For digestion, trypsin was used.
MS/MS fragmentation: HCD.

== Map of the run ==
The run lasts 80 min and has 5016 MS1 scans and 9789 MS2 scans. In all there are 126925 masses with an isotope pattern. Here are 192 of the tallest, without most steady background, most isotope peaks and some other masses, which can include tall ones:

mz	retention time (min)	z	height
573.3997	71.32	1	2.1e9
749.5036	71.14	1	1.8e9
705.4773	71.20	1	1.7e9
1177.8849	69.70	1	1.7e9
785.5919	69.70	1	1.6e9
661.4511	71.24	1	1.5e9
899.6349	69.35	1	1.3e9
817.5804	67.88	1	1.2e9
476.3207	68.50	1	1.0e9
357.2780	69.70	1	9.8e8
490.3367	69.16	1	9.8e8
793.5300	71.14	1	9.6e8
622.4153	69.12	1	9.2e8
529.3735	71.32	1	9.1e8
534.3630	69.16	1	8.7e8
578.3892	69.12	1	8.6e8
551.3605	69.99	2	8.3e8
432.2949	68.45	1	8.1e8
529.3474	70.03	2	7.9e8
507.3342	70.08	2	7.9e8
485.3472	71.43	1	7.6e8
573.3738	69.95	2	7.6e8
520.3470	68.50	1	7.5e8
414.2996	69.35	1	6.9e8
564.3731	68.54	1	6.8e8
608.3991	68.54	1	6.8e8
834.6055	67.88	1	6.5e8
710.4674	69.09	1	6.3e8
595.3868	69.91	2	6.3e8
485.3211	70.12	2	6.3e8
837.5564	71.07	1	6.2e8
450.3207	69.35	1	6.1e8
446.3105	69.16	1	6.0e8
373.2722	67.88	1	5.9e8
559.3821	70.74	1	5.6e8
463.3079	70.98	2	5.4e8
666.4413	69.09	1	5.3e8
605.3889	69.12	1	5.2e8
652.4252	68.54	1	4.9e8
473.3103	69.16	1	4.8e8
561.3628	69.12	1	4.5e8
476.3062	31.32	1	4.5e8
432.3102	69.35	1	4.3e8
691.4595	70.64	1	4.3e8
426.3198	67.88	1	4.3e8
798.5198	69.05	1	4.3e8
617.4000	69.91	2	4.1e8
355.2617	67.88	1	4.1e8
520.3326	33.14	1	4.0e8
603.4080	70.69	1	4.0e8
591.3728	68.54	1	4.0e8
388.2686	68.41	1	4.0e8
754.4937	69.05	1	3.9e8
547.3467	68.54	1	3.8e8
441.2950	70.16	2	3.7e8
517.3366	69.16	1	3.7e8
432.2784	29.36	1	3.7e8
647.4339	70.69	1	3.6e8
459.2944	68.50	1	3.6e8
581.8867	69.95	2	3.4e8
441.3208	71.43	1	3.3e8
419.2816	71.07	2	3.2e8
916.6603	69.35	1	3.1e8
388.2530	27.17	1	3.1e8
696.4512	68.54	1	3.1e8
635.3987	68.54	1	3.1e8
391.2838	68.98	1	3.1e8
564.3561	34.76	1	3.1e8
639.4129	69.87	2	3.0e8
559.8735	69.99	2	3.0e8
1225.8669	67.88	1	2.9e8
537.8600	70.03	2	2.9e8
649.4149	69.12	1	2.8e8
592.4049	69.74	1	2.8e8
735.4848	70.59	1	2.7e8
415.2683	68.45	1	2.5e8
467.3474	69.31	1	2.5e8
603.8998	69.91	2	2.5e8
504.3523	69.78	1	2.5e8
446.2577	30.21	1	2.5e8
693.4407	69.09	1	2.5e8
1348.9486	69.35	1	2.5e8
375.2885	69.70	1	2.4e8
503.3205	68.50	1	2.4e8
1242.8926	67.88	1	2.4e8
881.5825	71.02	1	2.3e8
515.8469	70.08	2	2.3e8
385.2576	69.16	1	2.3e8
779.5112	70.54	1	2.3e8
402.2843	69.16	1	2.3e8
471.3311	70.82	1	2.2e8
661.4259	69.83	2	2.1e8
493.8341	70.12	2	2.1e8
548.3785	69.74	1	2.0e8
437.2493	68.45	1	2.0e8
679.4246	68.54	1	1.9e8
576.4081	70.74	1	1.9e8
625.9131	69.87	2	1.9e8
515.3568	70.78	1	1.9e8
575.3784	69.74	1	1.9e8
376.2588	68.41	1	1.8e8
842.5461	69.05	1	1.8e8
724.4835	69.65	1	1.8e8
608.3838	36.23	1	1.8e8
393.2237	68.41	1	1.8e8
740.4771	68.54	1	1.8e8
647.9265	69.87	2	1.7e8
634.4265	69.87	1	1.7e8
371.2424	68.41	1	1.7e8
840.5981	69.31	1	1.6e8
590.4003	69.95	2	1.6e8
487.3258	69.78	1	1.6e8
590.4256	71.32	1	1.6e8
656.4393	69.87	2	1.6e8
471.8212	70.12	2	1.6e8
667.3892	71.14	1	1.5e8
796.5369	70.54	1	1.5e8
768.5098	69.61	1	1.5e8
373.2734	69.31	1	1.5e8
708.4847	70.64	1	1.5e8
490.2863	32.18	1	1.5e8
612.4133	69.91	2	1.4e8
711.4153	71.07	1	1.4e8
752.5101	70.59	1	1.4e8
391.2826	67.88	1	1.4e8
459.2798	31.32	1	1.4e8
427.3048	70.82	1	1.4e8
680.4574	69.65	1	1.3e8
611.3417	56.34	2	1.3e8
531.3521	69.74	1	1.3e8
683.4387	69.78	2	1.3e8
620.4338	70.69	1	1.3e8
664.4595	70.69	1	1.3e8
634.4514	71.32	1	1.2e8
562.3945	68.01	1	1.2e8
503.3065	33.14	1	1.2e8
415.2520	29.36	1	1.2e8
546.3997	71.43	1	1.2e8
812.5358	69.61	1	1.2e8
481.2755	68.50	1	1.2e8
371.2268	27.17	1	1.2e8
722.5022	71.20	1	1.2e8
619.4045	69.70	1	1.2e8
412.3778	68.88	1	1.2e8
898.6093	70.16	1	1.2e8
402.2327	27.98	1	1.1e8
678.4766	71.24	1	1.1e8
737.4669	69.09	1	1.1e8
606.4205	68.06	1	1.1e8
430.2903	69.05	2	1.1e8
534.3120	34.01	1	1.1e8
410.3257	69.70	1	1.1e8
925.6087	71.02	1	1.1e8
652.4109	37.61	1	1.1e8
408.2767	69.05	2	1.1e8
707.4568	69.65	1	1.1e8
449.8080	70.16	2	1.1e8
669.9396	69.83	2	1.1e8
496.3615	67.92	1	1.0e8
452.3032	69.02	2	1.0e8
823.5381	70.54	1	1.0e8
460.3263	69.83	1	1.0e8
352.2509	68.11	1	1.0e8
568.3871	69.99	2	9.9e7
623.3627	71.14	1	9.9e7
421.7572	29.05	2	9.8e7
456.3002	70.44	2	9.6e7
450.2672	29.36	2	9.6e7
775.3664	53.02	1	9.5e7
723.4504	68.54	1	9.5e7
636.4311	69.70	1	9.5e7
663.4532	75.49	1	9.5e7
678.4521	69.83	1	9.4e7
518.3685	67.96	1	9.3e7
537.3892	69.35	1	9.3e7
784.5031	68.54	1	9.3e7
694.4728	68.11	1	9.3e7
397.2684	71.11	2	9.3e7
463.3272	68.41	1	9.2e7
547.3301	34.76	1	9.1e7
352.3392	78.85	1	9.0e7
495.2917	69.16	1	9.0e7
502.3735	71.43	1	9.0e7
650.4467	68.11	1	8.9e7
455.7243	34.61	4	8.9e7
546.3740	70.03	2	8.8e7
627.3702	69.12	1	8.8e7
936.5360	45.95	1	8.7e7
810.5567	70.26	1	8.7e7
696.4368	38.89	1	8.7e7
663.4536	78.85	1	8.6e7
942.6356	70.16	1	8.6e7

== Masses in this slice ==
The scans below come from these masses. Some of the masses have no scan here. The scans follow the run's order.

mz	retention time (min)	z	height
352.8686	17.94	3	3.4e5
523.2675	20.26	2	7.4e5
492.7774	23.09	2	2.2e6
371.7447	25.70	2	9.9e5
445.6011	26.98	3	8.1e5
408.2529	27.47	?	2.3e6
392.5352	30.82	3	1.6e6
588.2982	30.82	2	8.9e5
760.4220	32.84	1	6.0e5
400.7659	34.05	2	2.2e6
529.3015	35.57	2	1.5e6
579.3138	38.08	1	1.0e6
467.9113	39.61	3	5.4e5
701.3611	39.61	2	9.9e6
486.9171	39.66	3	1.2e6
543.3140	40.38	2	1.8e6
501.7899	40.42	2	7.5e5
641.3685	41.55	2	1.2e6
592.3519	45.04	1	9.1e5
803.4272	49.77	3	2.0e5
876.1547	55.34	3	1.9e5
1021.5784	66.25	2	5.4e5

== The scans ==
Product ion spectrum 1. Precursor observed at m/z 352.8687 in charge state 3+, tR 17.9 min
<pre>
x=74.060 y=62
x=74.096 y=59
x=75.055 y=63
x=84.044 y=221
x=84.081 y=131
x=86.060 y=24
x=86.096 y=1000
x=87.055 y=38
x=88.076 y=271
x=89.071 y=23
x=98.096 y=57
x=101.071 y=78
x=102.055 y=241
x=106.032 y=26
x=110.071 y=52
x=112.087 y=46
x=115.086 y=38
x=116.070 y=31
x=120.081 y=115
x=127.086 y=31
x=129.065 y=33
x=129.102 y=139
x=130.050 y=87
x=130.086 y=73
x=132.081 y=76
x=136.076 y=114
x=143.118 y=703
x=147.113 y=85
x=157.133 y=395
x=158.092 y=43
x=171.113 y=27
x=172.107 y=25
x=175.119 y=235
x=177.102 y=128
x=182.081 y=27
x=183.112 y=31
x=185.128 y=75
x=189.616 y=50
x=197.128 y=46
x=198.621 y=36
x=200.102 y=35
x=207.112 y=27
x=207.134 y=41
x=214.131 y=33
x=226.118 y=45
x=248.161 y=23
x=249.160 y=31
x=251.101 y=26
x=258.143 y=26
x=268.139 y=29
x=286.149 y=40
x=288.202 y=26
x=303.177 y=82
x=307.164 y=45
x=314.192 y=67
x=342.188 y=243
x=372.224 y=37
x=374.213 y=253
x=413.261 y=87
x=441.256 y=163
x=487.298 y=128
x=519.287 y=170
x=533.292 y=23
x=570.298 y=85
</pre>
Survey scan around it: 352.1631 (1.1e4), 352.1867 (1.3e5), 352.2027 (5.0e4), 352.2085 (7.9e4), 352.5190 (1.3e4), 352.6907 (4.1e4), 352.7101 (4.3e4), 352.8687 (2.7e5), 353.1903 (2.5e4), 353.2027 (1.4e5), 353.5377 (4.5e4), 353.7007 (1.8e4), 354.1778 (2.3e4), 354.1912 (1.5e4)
Shortlist:
  [+57.0215]-RQVEIAQR - moderate, 75%
  other - very low, 25%
Peak assignments: 175.119: y1 +R, 303.177: y2 +Q, 374.213: y3 +A, 487.298: y4 +I, 214.131: b1 +[+57.0215]-R, 342.188: b2 +Q, 441.256: b3 +V, 570.298: b4 +E, 158.092: y1-NH3, 286.149: y2-NH3, 314.192: a2, 413.261: a3, 84.044: E-H2O immonium, 86.096: L/I immonium, 101.071: Q immonium, 102.055: E immonium, 112.087: R-NH3 immonium

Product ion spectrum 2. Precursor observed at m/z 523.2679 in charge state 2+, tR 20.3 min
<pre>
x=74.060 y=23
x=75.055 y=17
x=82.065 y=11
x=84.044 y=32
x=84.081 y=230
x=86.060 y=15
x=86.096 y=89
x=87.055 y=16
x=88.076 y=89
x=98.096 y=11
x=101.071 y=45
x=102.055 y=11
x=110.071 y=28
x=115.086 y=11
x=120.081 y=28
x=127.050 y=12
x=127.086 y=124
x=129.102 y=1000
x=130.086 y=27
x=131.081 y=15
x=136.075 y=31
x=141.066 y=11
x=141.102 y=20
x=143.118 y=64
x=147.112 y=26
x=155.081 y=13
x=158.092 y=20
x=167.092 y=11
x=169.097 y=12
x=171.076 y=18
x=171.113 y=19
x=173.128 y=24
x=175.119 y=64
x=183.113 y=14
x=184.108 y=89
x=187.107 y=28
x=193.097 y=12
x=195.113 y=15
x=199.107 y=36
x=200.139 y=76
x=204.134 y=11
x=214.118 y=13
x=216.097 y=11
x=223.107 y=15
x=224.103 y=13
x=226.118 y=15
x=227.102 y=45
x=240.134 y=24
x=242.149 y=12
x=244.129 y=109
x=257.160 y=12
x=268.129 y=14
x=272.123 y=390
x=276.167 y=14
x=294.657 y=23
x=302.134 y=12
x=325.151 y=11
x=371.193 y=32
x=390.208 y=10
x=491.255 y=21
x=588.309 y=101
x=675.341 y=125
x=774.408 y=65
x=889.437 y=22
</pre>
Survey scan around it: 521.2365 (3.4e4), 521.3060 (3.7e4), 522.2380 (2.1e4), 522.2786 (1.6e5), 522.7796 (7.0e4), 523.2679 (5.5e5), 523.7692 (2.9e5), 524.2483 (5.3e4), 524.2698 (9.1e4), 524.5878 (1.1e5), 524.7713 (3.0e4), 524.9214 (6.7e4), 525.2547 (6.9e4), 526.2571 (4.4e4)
Shortlist:
  [+57.0215]-VDVSPTSQR - high, 85%
  other - very low, 15%
Peak assignments: 175.119: y1 +R, 390.208: y3 +SQ, 491.255: y4 +T, 588.309: y5 +P, 294.657: y5++, 675.341: y6 +S, 774.408: y7 +V, 889.437: y8 +D, 272.123: b2 +[+57.0215]-VD, 371.193: b3 +V, 158.092: y1-NH3, 129.102: a1, 244.129: a2, 169.097: int VS-H2O, 171.113: int PT-CO, 187.107: int VS, 199.107: int PT, 216.097: int SQ, 302.134: int DVS, 74.060: T immonium, 84.044: Q-NH3 immonium, 101.071: Q immonium

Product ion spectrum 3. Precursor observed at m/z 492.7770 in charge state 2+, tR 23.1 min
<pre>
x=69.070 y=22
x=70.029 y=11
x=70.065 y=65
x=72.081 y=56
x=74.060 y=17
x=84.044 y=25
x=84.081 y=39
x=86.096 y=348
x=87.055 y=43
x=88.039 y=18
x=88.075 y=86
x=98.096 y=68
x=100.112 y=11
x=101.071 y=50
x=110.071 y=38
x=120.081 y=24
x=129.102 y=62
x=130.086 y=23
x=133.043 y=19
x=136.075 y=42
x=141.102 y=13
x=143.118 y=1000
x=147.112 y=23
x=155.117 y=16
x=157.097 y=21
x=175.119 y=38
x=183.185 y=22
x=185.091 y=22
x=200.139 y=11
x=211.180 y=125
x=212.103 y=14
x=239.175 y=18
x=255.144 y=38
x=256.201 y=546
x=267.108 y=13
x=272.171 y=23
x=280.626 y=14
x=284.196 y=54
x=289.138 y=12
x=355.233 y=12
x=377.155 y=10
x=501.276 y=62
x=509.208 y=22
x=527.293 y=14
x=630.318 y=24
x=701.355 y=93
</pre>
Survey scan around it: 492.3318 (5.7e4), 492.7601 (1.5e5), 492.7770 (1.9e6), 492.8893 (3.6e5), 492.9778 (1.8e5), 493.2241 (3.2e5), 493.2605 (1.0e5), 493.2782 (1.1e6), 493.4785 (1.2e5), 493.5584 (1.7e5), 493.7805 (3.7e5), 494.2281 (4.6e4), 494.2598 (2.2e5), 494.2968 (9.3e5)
Shortlist:
  [+57.0215]-LIAEGTAPR - low, 60%
  other - low, 40%
Peak assignments: 175.119: y1 +R, 272.171: y2 +P, 501.276: y5 +GTA, 630.318: y6 +E, 701.355: y7 +A, 284.196: b2 +[+57.0215]-LI, 355.233: b3 +A, 255.144: y2-NH3, 143.118: a1, 256.201: a2, 70.065: P immonium, 74.060: T immonium, 84.044: E-H2O immonium, 86.096: L/I immonium

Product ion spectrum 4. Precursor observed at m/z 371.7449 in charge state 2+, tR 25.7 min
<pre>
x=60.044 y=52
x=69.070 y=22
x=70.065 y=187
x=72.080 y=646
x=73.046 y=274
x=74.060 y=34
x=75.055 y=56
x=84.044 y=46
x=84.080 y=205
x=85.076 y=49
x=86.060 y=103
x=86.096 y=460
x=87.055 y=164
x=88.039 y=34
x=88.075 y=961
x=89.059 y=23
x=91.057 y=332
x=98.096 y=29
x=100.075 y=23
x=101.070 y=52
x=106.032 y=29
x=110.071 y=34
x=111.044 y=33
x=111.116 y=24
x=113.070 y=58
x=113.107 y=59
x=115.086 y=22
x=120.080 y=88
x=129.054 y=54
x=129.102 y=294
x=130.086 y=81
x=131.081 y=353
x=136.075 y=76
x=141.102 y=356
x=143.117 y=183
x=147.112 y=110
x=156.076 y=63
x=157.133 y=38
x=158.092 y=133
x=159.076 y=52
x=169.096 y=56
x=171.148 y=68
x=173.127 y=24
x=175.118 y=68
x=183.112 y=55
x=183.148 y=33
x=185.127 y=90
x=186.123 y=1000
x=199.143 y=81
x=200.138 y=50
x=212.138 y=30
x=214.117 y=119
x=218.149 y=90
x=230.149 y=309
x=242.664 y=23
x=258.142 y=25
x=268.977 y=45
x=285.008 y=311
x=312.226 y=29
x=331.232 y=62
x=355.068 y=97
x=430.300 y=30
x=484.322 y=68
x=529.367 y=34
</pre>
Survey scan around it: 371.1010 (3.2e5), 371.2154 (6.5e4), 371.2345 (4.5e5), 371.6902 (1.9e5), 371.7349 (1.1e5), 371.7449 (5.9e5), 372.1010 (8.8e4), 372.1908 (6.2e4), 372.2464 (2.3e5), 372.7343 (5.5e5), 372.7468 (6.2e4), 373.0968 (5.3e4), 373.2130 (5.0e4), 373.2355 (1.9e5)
Shortlist:
  [+57.0215]-GVVVLAK - moderate, 70%
  other - very low, 30%
Peak assignments: 147.112: y1 +K, 218.149: y2 +A, 331.232: y3 +L, 430.300: y4 +V, 529.367: y5 +V, 214.117: b2 +[+57.0215]-GV, 129.102: y1-H2O, 130.086: y1-NH3, 200.138: y2-H2O, 87.055: a1, 186.123: a2, 312.226: int VVL, 72.080: V immonium, 84.080: K-NH3 immonium, 86.096: L/I immonium

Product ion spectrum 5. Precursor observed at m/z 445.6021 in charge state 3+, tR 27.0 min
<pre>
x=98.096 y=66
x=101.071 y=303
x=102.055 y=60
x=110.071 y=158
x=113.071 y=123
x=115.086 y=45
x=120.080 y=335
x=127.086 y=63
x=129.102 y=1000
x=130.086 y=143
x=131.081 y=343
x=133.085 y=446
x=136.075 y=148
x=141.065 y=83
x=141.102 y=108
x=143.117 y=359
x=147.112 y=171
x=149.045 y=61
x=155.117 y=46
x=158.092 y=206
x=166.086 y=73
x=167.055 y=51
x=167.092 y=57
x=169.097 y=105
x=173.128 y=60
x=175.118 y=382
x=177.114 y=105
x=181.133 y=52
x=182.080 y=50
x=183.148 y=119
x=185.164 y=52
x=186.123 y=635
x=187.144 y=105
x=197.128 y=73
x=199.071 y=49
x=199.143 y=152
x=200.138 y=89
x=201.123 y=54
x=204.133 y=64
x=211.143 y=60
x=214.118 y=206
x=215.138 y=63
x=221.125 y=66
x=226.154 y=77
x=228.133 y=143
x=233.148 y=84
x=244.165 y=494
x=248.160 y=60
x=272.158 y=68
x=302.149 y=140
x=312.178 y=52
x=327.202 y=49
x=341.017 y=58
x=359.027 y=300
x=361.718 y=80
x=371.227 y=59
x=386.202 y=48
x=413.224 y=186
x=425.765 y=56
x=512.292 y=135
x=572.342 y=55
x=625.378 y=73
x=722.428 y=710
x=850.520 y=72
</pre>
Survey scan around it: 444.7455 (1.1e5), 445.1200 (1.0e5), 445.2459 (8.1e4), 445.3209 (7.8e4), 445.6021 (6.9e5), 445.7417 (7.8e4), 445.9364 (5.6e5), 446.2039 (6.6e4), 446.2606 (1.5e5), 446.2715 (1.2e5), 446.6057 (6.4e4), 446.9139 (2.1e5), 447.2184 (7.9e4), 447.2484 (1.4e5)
Shortlist:
  [+57.0215]-TLNVKPLVTHR - low, 55%
  other - low, 45%
Peak assignments: 175.118: y1 +R, 312.178: y2 +H, 413.224: y3 +T, 512.292: y4 +V, 625.378: y5 +L, 722.428: y6 +P, 361.718: y6++, 850.520: y7 +K, 425.765: y7++, 272.158: b2 +[+57.0215]-TL, 386.202: b3 +N, 158.092: y1-NH3, 131.081: a1, 244.165: a2, 327.202: int LNV, 110.071: H immonium

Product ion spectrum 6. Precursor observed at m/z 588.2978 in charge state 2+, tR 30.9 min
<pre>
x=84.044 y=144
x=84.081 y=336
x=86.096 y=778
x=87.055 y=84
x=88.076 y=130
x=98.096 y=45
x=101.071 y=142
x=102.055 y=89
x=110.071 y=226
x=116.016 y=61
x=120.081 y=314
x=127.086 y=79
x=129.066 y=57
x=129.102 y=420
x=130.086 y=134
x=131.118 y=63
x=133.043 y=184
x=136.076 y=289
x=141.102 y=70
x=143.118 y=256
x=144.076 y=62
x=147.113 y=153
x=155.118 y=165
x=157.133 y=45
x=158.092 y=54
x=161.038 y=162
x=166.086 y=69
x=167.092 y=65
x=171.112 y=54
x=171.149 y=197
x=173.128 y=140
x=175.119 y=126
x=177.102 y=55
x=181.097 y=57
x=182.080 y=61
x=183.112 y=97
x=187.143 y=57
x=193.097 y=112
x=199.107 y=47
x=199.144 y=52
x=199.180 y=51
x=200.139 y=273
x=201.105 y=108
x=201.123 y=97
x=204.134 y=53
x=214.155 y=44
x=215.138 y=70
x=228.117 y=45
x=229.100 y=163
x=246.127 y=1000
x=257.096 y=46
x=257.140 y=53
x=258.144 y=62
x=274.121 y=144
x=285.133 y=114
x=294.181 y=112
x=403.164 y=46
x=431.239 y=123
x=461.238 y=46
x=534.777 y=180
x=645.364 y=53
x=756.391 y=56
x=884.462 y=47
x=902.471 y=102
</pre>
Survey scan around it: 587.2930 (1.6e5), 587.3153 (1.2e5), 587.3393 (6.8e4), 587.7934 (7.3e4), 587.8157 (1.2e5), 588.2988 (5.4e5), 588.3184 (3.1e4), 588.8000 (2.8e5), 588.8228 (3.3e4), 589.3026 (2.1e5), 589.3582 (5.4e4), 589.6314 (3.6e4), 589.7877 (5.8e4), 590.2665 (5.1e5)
Shortlist:
  C[+57.0215]IEQTLHFK - high, 90%
Peak assignments: 147.113: y1 +K, 294.181: y2 +F, 431.239: y3 +H, 645.364: y5 +TL, 902.471: y7 +EQ, 274.121: b2 +C[+57.0215]I, 403.164: b3 +E, 129.102: y1-H2O, 130.086: y1-NH3, 884.462: y7-H2O, 133.043: a1, 246.127: a2, 84.044: E-H2O immonium, 84.081: K-NH3 immonium, 86.096: L/I immonium, 101.071: Q immonium, 102.055: E immonium, 110.071: H immonium, 120.081: F immonium

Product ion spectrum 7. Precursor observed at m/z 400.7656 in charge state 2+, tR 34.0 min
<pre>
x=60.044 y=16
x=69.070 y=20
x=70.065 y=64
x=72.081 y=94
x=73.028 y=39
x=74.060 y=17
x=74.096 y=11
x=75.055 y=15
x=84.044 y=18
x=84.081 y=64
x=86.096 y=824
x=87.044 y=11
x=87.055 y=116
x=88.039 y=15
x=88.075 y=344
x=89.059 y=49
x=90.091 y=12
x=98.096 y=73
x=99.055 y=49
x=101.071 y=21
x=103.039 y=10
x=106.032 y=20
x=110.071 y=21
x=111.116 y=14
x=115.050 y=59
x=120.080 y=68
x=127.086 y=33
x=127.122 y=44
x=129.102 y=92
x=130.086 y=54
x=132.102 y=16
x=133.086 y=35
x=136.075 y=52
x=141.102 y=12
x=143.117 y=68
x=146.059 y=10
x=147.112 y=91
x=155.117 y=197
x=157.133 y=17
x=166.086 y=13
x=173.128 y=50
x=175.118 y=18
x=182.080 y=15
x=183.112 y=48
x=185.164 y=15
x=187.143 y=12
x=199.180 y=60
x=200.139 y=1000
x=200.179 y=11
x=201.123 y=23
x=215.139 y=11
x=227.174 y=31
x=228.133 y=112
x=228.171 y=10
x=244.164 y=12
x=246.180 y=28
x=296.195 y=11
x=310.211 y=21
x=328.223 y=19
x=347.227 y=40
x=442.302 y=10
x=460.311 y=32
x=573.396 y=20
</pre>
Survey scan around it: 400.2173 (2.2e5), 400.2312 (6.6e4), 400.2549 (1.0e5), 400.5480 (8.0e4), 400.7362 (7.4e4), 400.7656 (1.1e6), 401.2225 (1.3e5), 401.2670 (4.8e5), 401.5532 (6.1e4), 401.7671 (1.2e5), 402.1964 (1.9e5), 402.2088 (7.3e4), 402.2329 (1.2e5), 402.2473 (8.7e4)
Shortlist:
  VAGILTVK - moderate, 65%
  other - very low, 35%
Peak assignments: 147.112: y1 +K, 246.180: y2 +V, 347.227: y3 +T, 460.311: y4 +L, 573.396: y5 +I, 228.133: b3 +VAG, 129.102: y1-H2O, 130.086: y1-NH3, 228.171: y2-H2O, 442.302: y4-H2O, 143.117: a2, 200.139: a3, 173.128: int TV-CO, 183.112: int TV-H2O, 187.143: int LT-CO, 199.180: int IL-CO, 201.123: int TV, 215.139: int LT, 227.174: int IL, 310.211: int ILT-H2O, 328.223: int ILT, 72.081: V immonium, 74.060: T immonium, 84.081: K-NH3 immonium, 86.096: L/I immonium

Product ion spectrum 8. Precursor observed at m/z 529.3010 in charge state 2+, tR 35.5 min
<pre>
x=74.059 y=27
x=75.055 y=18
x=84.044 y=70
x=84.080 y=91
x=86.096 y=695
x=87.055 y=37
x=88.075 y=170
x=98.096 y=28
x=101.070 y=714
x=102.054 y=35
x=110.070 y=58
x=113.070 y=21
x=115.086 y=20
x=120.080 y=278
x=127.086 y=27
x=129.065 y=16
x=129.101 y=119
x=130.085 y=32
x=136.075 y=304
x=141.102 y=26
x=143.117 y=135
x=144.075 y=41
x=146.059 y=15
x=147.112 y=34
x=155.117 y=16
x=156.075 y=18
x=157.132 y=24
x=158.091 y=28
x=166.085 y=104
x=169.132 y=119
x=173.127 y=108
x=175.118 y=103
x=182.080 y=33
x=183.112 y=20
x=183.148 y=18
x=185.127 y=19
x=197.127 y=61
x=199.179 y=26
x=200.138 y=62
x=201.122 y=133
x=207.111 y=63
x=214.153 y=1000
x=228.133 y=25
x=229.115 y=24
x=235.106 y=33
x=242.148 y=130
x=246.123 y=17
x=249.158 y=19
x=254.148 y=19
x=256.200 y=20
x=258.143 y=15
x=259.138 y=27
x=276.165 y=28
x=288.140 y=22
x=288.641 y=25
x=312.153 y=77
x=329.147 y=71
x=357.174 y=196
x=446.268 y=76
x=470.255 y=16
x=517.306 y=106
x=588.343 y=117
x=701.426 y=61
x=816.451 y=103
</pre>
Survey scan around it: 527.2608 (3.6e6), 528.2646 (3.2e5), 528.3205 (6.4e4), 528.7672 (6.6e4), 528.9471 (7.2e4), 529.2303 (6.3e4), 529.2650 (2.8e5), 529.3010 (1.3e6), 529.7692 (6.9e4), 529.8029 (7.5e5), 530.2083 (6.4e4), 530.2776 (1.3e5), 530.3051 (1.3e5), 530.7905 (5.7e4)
Shortlist:
  [+57.0215]-ALDLAAGITR - high, 90%
Peak assignments: 175.118: y1 +R, 276.165: y2 +T, 446.268: y4 +GI, 517.306: y5 +A, 588.343: y6 +A, 701.426: y7 +L, 816.451: y8 +D, 129.065: b1 +[+57.0215]-A, 242.148: b2 +L, 357.174: b3 +D, 470.255: b4 +L, 158.091: y1-NH3, 259.138: y2-NH3, 101.070: a1, 214.153: a2, 157.132: int LA-CO, 185.127: int LA, 201.122: int LD-CO, 229.115: int LD, 74.059: T immonium, 86.096: L/I immonium

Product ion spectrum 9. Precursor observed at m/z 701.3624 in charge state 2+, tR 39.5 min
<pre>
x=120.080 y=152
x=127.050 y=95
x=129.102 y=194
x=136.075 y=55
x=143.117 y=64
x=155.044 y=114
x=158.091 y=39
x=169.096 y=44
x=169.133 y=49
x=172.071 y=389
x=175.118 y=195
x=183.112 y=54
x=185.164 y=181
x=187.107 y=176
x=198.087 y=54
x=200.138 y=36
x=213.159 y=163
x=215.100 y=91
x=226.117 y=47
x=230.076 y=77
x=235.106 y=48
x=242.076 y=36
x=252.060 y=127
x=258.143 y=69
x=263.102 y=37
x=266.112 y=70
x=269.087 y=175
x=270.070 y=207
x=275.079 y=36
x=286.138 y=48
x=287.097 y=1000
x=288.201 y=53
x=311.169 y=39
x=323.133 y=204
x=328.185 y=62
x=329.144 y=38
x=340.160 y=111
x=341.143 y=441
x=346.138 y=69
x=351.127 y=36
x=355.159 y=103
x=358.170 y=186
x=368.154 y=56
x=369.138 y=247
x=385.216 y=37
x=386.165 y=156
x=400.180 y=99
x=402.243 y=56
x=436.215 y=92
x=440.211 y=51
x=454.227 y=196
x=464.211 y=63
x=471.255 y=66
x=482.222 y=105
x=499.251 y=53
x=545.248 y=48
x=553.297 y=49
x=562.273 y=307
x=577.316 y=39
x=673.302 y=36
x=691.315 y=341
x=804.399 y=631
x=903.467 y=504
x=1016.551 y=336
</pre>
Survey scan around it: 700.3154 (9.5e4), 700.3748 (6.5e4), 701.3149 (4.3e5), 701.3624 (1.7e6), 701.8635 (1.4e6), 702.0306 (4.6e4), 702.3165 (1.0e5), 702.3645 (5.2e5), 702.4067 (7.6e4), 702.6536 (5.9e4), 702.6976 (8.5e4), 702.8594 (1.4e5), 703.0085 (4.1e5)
Shortlist:
  GNDVLVIEC[+57.0215]NLR - very high, 99%
Peak assignments: 175.118: y1 +R, 288.201: y2 +L, 402.243: y3 +N, 562.273: y4 +C[+57.0215], 691.315: y5 +E, 804.399: y6 +I, 903.467: y7 +V, 1016.551: y8 +L, 172.071: b2 +GN, 287.097: b3 +D, 386.165: b4 +V, 499.251: b5 +L, 158.091: y1-NH3, 385.216: y3-NH3, 545.248: y4-NH3, 673.302: y5-H2O, 155.044: b2-NH3, 269.087: b3-H2O, 270.070: b3-NH3, 368.154: b4-H2O, 369.138: b4-NH3, 482.222: b5-NH3, 358.170: a4, 471.255: a5, 185.164: int VL-CO, 187.107: int DV-CO, 213.159: int VL, 215.100: int DV, 230.076: int ND, 275.079: int C[+57.0215]N, 328.185: int DVL, 329.144: int NDV

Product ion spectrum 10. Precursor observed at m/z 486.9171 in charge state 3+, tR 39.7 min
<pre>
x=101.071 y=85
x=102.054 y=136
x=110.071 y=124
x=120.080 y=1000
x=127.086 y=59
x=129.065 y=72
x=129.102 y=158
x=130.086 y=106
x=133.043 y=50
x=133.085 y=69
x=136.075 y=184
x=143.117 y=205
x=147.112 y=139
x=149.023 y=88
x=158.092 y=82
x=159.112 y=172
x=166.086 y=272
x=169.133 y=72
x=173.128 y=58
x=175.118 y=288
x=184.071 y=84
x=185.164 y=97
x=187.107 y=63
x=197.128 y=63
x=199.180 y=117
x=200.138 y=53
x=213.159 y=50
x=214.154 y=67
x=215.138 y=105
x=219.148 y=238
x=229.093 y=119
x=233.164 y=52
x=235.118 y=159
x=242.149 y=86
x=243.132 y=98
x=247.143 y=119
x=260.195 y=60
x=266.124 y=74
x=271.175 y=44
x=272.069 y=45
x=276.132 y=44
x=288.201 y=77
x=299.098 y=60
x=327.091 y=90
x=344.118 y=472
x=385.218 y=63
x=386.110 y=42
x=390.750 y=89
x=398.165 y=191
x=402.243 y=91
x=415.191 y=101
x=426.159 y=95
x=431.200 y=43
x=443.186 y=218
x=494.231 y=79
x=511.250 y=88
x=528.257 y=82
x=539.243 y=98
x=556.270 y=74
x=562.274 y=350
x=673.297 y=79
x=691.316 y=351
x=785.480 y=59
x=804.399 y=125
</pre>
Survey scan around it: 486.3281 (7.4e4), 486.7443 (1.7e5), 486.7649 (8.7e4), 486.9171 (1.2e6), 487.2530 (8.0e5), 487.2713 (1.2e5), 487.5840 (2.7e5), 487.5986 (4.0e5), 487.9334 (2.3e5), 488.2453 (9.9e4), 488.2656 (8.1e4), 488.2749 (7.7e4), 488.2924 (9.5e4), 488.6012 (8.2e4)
Relative to scan 9, this peptide measures about 57.02 Da heavier. Shared peaks include scan 9's y1, y2, y3, y4, y5 and y6. Shifted by that mass: scan 9's b2 to 229.093, b3 to 344.118, b4 to 443.186, b5 to 556.270.
Shortlist:
  [+57.0215]-GNDVLVIEC[+57.0215]NLR - moderate, 70%
  other - very low, 30%
Peak assignments: 175.118: y1 +R, 288.201: y2 +L, 402.243: y3 +N, 562.274: y4 +C[+57.0215], 691.316: y5 +E, 804.399: y6 +I, 229.093: b2 +[+57.0215]-GN, 344.118: b3 +D, 443.186: b4 +V, 556.270: b5 +L, 158.092: y1-NH3, 271.175: y2-NH3, 385.218: y3-NH3, 327.091: b3-NH3, 426.159: b4-NH3, 539.243: b5-NH3, 415.191: a4, 102.054: E immonium, 133.043: C(cam) immonium

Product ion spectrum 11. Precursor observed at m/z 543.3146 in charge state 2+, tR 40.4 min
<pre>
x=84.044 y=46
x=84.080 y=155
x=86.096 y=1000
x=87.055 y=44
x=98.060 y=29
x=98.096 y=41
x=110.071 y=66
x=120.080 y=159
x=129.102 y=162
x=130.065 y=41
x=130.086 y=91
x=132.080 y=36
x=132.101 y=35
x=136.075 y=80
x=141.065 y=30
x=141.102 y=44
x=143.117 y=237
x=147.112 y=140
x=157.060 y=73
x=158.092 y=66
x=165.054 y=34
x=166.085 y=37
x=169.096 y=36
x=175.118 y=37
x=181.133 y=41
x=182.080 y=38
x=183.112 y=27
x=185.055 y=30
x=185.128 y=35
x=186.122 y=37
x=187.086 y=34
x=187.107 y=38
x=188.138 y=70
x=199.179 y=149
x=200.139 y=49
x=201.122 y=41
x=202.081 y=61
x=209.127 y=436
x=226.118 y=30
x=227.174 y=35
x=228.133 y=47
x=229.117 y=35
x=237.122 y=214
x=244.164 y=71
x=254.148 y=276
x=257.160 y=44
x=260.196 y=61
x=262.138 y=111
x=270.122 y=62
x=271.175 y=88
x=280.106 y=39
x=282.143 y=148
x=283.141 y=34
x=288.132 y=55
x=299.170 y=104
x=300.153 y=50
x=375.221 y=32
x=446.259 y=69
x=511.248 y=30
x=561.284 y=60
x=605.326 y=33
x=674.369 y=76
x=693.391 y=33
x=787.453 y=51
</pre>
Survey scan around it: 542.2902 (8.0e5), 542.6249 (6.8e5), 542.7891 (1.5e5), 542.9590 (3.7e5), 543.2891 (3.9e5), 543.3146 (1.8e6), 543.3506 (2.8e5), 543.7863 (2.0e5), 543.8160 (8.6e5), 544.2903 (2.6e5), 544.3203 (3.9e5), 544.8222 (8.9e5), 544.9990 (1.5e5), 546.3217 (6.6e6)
Shortlist:
  [+57.0215]-QLLADLIDK - moderate, 70%
  other - very low, 30%
Peak assignments: 147.112: y1 +K, 262.138: y2 +D, 375.221: y3 +I, 674.369: y6 +ADL, 787.453: y7 +L, 299.170: b2 +[+57.0215]-QL, 129.102: y1-H2O, 130.086: y1-NH3, 282.143: b2-NH3, 693.391: b6-H2O, 158.092: a1, 271.175: a2, 300.153: int LAD, 84.044: Q-NH3 immonium, 84.080: K-NH3 immonium, 86.096: L/I immonium

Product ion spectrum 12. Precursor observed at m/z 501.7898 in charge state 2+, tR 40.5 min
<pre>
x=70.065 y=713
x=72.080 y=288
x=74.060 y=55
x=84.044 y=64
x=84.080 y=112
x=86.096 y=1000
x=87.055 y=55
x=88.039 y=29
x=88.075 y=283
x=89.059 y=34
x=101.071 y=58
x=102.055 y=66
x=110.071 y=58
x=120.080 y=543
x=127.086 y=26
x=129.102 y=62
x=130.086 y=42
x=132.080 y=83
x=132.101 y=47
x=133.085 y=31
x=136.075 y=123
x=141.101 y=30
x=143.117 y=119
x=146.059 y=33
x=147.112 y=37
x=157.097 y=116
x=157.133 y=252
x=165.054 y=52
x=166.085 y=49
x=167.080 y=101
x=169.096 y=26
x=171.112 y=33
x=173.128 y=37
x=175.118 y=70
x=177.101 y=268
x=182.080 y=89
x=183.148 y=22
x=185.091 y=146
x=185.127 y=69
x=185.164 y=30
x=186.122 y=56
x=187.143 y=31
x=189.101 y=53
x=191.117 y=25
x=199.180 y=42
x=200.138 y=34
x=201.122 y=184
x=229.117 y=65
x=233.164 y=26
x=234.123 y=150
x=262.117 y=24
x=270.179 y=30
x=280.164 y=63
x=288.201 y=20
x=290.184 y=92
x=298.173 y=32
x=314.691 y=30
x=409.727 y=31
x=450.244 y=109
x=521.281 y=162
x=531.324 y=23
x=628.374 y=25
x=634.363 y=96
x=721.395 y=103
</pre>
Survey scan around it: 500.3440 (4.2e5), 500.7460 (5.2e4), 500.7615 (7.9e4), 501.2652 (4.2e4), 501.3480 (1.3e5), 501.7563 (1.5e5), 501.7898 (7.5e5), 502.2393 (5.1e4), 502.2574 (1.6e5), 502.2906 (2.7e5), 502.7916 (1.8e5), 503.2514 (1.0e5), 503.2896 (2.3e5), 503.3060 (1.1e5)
Shortlist:
  ALPSIAGAFR - high, 85%
  other - very low, 15%
Peak assignments: 175.118: y1 +R, 450.244: y4 +GAF, 521.281: y5 +A, 634.363: y6 +I, 721.395: y7 +S, 409.727: y8++ +P, 185.127: b2 +AL, 157.133: a2, 157.097: int PS-CO, 167.080: int PS-H2O, 173.128: int SI-CO, 185.091: int PS, 201.122: int SI, 280.164: int LPS-H2O, 298.173: int LPS, 70.065: P immonium, 86.096: L/I immonium, 120.080: F immonium

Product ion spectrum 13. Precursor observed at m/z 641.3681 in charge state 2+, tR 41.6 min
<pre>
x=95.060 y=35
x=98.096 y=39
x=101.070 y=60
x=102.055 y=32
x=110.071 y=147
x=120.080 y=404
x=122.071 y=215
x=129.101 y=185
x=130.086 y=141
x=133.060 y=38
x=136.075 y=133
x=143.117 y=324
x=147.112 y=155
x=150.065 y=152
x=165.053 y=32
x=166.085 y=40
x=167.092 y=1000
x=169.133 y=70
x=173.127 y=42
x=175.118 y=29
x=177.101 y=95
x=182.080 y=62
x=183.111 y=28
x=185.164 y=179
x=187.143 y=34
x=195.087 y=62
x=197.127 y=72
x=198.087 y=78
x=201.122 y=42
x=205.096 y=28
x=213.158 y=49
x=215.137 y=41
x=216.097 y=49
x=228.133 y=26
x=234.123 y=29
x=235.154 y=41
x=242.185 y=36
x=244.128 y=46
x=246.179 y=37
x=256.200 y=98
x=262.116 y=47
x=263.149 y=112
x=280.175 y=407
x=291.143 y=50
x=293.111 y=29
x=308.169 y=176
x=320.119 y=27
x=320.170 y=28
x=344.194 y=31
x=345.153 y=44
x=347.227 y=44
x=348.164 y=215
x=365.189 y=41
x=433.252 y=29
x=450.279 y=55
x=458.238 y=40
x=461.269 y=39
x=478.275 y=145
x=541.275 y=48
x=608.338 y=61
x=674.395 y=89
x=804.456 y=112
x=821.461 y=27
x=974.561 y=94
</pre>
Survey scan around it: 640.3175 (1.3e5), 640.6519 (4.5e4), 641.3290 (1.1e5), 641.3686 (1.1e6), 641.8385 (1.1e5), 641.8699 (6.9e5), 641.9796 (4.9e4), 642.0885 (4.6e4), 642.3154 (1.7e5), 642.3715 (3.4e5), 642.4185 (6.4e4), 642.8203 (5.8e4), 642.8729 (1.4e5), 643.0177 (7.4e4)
Shortlist:
  [+57.0215]-HLGLPVFNTVK - moderate, 65%
  H[+57.0215]LGLPVFNTVK - very low, 25%
Peak assignments (first sequence): 147.112: y1 +K, 246.179: y2 +V, 347.227: y3 +T, 461.269: y4 +N, 608.338: y5 +F, 804.456: y7 +PV, 974.561: y9 +GL, 195.087: b1 +[+57.0215]-H, 308.169: b2 +L, 365.189: b3 +G, 478.275: b4 +L, 674.395: b6 +PV, 821.461: b7 +F, 129.101: y1-H2O, 130.086: y1-NH3, 167.092: a1, 280.175: a2, 450.279: a4, 169.133: int PV-CO, 173.127: int TV-CO, 183.111: int TV-H2O, 197.127: int PV, 198.087: int NT-H2O, 201.122: int TV, 216.097: int NT, 234.123: int FN-CO, 262.116: int FN, 344.194: int PVF, 458.238: int PVFN, 110.071: H immonium, 120.080: F immonium

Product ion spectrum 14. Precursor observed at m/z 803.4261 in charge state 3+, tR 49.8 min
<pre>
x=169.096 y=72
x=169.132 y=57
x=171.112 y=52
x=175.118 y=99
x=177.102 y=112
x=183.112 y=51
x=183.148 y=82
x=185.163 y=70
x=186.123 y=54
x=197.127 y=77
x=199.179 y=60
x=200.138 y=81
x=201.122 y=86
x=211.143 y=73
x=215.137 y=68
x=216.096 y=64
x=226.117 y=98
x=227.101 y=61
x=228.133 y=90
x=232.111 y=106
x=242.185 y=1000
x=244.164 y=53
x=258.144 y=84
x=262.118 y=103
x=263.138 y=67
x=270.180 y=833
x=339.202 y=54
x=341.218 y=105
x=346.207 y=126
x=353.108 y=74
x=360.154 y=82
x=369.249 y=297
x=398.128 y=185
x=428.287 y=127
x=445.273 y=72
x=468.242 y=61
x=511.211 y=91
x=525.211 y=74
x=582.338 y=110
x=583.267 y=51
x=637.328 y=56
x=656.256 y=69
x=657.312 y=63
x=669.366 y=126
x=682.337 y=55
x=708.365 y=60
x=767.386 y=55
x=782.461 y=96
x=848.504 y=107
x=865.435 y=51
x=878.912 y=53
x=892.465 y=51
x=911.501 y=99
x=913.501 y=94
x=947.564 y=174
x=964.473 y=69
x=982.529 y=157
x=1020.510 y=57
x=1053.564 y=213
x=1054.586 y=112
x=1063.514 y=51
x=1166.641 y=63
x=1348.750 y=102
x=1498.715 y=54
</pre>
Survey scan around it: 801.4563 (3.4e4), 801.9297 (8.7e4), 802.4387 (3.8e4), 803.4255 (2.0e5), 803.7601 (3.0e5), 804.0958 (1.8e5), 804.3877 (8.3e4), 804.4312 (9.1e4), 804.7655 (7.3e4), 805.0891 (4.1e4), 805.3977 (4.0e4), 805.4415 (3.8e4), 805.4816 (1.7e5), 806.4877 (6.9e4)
Shortlist:
  [+57.0215]-VLVIGLGNSGC[+57.0215]DIAAELSHVAQK - moderate, 70%
  other - very low, 30%
Peak assignments: 346.207: y3 +AQK, 445.273: y4 +V, 582.338: y5 +H, 669.366: y6 +S, 782.461: y7 +L, 911.501: y8 +E, 982.529: y9 +A, 1053.564: y10 +A, 1166.641: y11 +I, 1498.715: y14 +GC[+57.0215]D, 878.912: y17++ +GNS, 1020.510: y20++ +IGL, 270.180: b2 +[+57.0215]-VL, 369.249: b3 +V, 258.144: y2-NH3, 242.185: a2, 171.112: int IG, 183.112: int LS-H2O, 201.122: int LS, 228.133: int GLG, 341.218: int IGLG

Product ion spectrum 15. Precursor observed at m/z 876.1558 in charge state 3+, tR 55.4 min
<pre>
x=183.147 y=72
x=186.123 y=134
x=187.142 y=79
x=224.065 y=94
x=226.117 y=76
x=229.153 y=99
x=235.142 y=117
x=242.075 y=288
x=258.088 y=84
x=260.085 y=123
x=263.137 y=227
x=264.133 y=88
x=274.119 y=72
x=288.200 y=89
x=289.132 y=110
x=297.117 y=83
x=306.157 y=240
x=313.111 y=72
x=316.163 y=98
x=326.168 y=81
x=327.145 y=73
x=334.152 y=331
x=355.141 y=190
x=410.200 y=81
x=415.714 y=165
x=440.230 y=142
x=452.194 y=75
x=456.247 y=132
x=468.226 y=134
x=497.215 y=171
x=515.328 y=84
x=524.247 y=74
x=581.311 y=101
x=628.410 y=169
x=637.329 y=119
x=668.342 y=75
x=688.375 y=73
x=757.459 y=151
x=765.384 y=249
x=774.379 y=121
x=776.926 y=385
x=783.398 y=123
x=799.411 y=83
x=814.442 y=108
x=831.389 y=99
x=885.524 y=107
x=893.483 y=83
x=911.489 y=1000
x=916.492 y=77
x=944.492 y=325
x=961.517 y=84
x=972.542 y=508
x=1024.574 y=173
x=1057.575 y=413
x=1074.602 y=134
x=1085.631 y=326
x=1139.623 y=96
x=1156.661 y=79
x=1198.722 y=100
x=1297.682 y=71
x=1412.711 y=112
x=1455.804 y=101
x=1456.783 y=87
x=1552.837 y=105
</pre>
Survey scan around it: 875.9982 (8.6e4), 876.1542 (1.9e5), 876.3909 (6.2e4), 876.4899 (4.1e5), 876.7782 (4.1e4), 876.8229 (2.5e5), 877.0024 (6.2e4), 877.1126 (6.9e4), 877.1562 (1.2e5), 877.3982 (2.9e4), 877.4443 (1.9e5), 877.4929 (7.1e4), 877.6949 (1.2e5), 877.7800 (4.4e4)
Shortlist:
  [+57.0215]-QQLNIHGLLPPC[+57.0215]IISQELQVLR - low, 40%
  other - low, 60%
Peak assignments: 288.200: y2 +LR, 515.328: y4 +QV, 628.410: y5 +L, 757.459: y6 +E, 885.524: y7 +Q, 972.542: y8 +S, 1085.631: y9 +I, 1198.722: y10 +I, 1455.804: y12 +PC[+57.0215], 1552.837: y13 +P, 776.926: y13++, 961.517: b8, 1074.602: b9 +L, 297.117: b2-NH3, 410.200: b3-NH3, 524.247: b4-NH3, 637.329: b5-NH3, 774.379: b6-NH3, 415.714: b7-H2O++, 944.492: b8-NH3, 1057.575: b9-NH3, 355.141: int PPC[+57.0215], 468.226: int LPPC[+57.0215], 581.311: int PPC[+57.0215]II, 668.342: int PPC[+57.0215]IIS

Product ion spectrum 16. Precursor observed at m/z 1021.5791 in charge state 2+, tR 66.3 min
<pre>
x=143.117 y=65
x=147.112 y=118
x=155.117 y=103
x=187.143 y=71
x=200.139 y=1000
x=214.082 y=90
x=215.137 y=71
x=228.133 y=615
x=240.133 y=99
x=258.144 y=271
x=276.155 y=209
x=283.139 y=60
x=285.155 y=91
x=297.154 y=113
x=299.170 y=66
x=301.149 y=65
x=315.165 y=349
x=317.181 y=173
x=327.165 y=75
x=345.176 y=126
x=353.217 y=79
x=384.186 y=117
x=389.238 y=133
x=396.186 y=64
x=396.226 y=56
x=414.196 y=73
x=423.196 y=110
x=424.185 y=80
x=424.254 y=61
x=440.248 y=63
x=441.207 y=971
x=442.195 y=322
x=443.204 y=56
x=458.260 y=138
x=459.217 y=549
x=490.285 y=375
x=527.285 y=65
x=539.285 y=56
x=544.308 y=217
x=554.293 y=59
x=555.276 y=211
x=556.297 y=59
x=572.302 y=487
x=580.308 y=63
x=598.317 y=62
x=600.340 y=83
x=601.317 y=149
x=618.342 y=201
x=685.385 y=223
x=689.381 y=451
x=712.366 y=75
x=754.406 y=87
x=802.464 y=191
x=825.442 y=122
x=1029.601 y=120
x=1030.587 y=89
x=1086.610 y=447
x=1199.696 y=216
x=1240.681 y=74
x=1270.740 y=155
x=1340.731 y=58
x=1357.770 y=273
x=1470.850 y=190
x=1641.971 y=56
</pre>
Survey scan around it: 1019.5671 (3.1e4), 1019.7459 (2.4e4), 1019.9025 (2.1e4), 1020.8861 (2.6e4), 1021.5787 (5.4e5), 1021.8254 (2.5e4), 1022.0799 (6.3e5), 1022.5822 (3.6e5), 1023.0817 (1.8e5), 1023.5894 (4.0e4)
Shortlist:
  [+57.0215]-AVSSGILSALGNLLAQTIEK - moderate, 70%
  other - very low, 30%
Peak assignments: 147.112: y1 +K, 276.155: y2 +E, 389.238: y3 +I, 490.285: y4 +T, 618.342: y5 +Q, 689.381: y6 +A, 802.464: y7 +L, 1086.610: y10 +GNL, 1199.696: y11 +L, 1270.740: y12 +A, 1357.770: y13 +S, 1470.850: y14 +L, 228.133: b2 +[+57.0215]-AV, 315.165: b3 +S, 459.217: b5 +SG, 572.302: b6 +I, 685.385: b7 +L, 1240.681: b13, 258.144: y2-H2O, 601.317: y5-NH3, 1340.731: y13-NH3, 297.154: b3-H2O, 384.186: b4-H2O, 441.207: b5-H2O, 554.293: b6-H2O, 754.406: b8-H2O, 825.442: b9-H2O, 200.139: a2, 544.308: a6, 187.143: int TI-CO, 215.137: int TI, 283.139: int AQT-H2O, 285.155: int LGN, 301.149: int AQT, 345.176: int SSGI

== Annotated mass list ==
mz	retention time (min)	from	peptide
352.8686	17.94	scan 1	[+57.0215]-RQVEIAQR (uncertain)
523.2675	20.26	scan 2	[+57.0215]-VDVSPTSQR
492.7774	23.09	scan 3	[+57.0215]-LIAEGTAPR (uncertain)
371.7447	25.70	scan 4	[+57.0215]-GVVVLAK (uncertain)
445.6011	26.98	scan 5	[+57.0215]-TLNVKPLVTHR (uncertain)
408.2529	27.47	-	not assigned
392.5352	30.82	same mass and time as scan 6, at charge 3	C[+57.0215]IEQTLHFK
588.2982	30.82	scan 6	C[+57.0215]IEQTLHFK
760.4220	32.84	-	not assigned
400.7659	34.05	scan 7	VAGILTVK (uncertain)
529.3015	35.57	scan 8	[+57.0215]-ALDLAAGITR
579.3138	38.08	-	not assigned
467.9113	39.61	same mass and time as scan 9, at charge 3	GNDVLVIEC[+57.0215]NLR
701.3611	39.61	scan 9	GNDVLVIEC[+57.0215]NLR
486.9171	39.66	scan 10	[+57.0215]-GNDVLVIEC[+57.0215]NLR (uncertain)
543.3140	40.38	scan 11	[+57.0215]-QLLADLIDK (uncertain)
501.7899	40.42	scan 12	ALPSIAGAFR
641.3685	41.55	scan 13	[+57.0215]-HLGLPVFNTVK (site uncertain)
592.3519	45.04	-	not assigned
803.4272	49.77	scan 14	[+57.0215]-VLVIGLGNSGC[+57.0215]DIAAELSHVAQK (uncertain)
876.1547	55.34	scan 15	[+57.0215]-QQLNIHGLLPPC[+57.0215]IISQELQVLR (only a guess)
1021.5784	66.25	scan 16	[+57.0215]-AVSSGILSALGNLLAQTIEK (uncertain)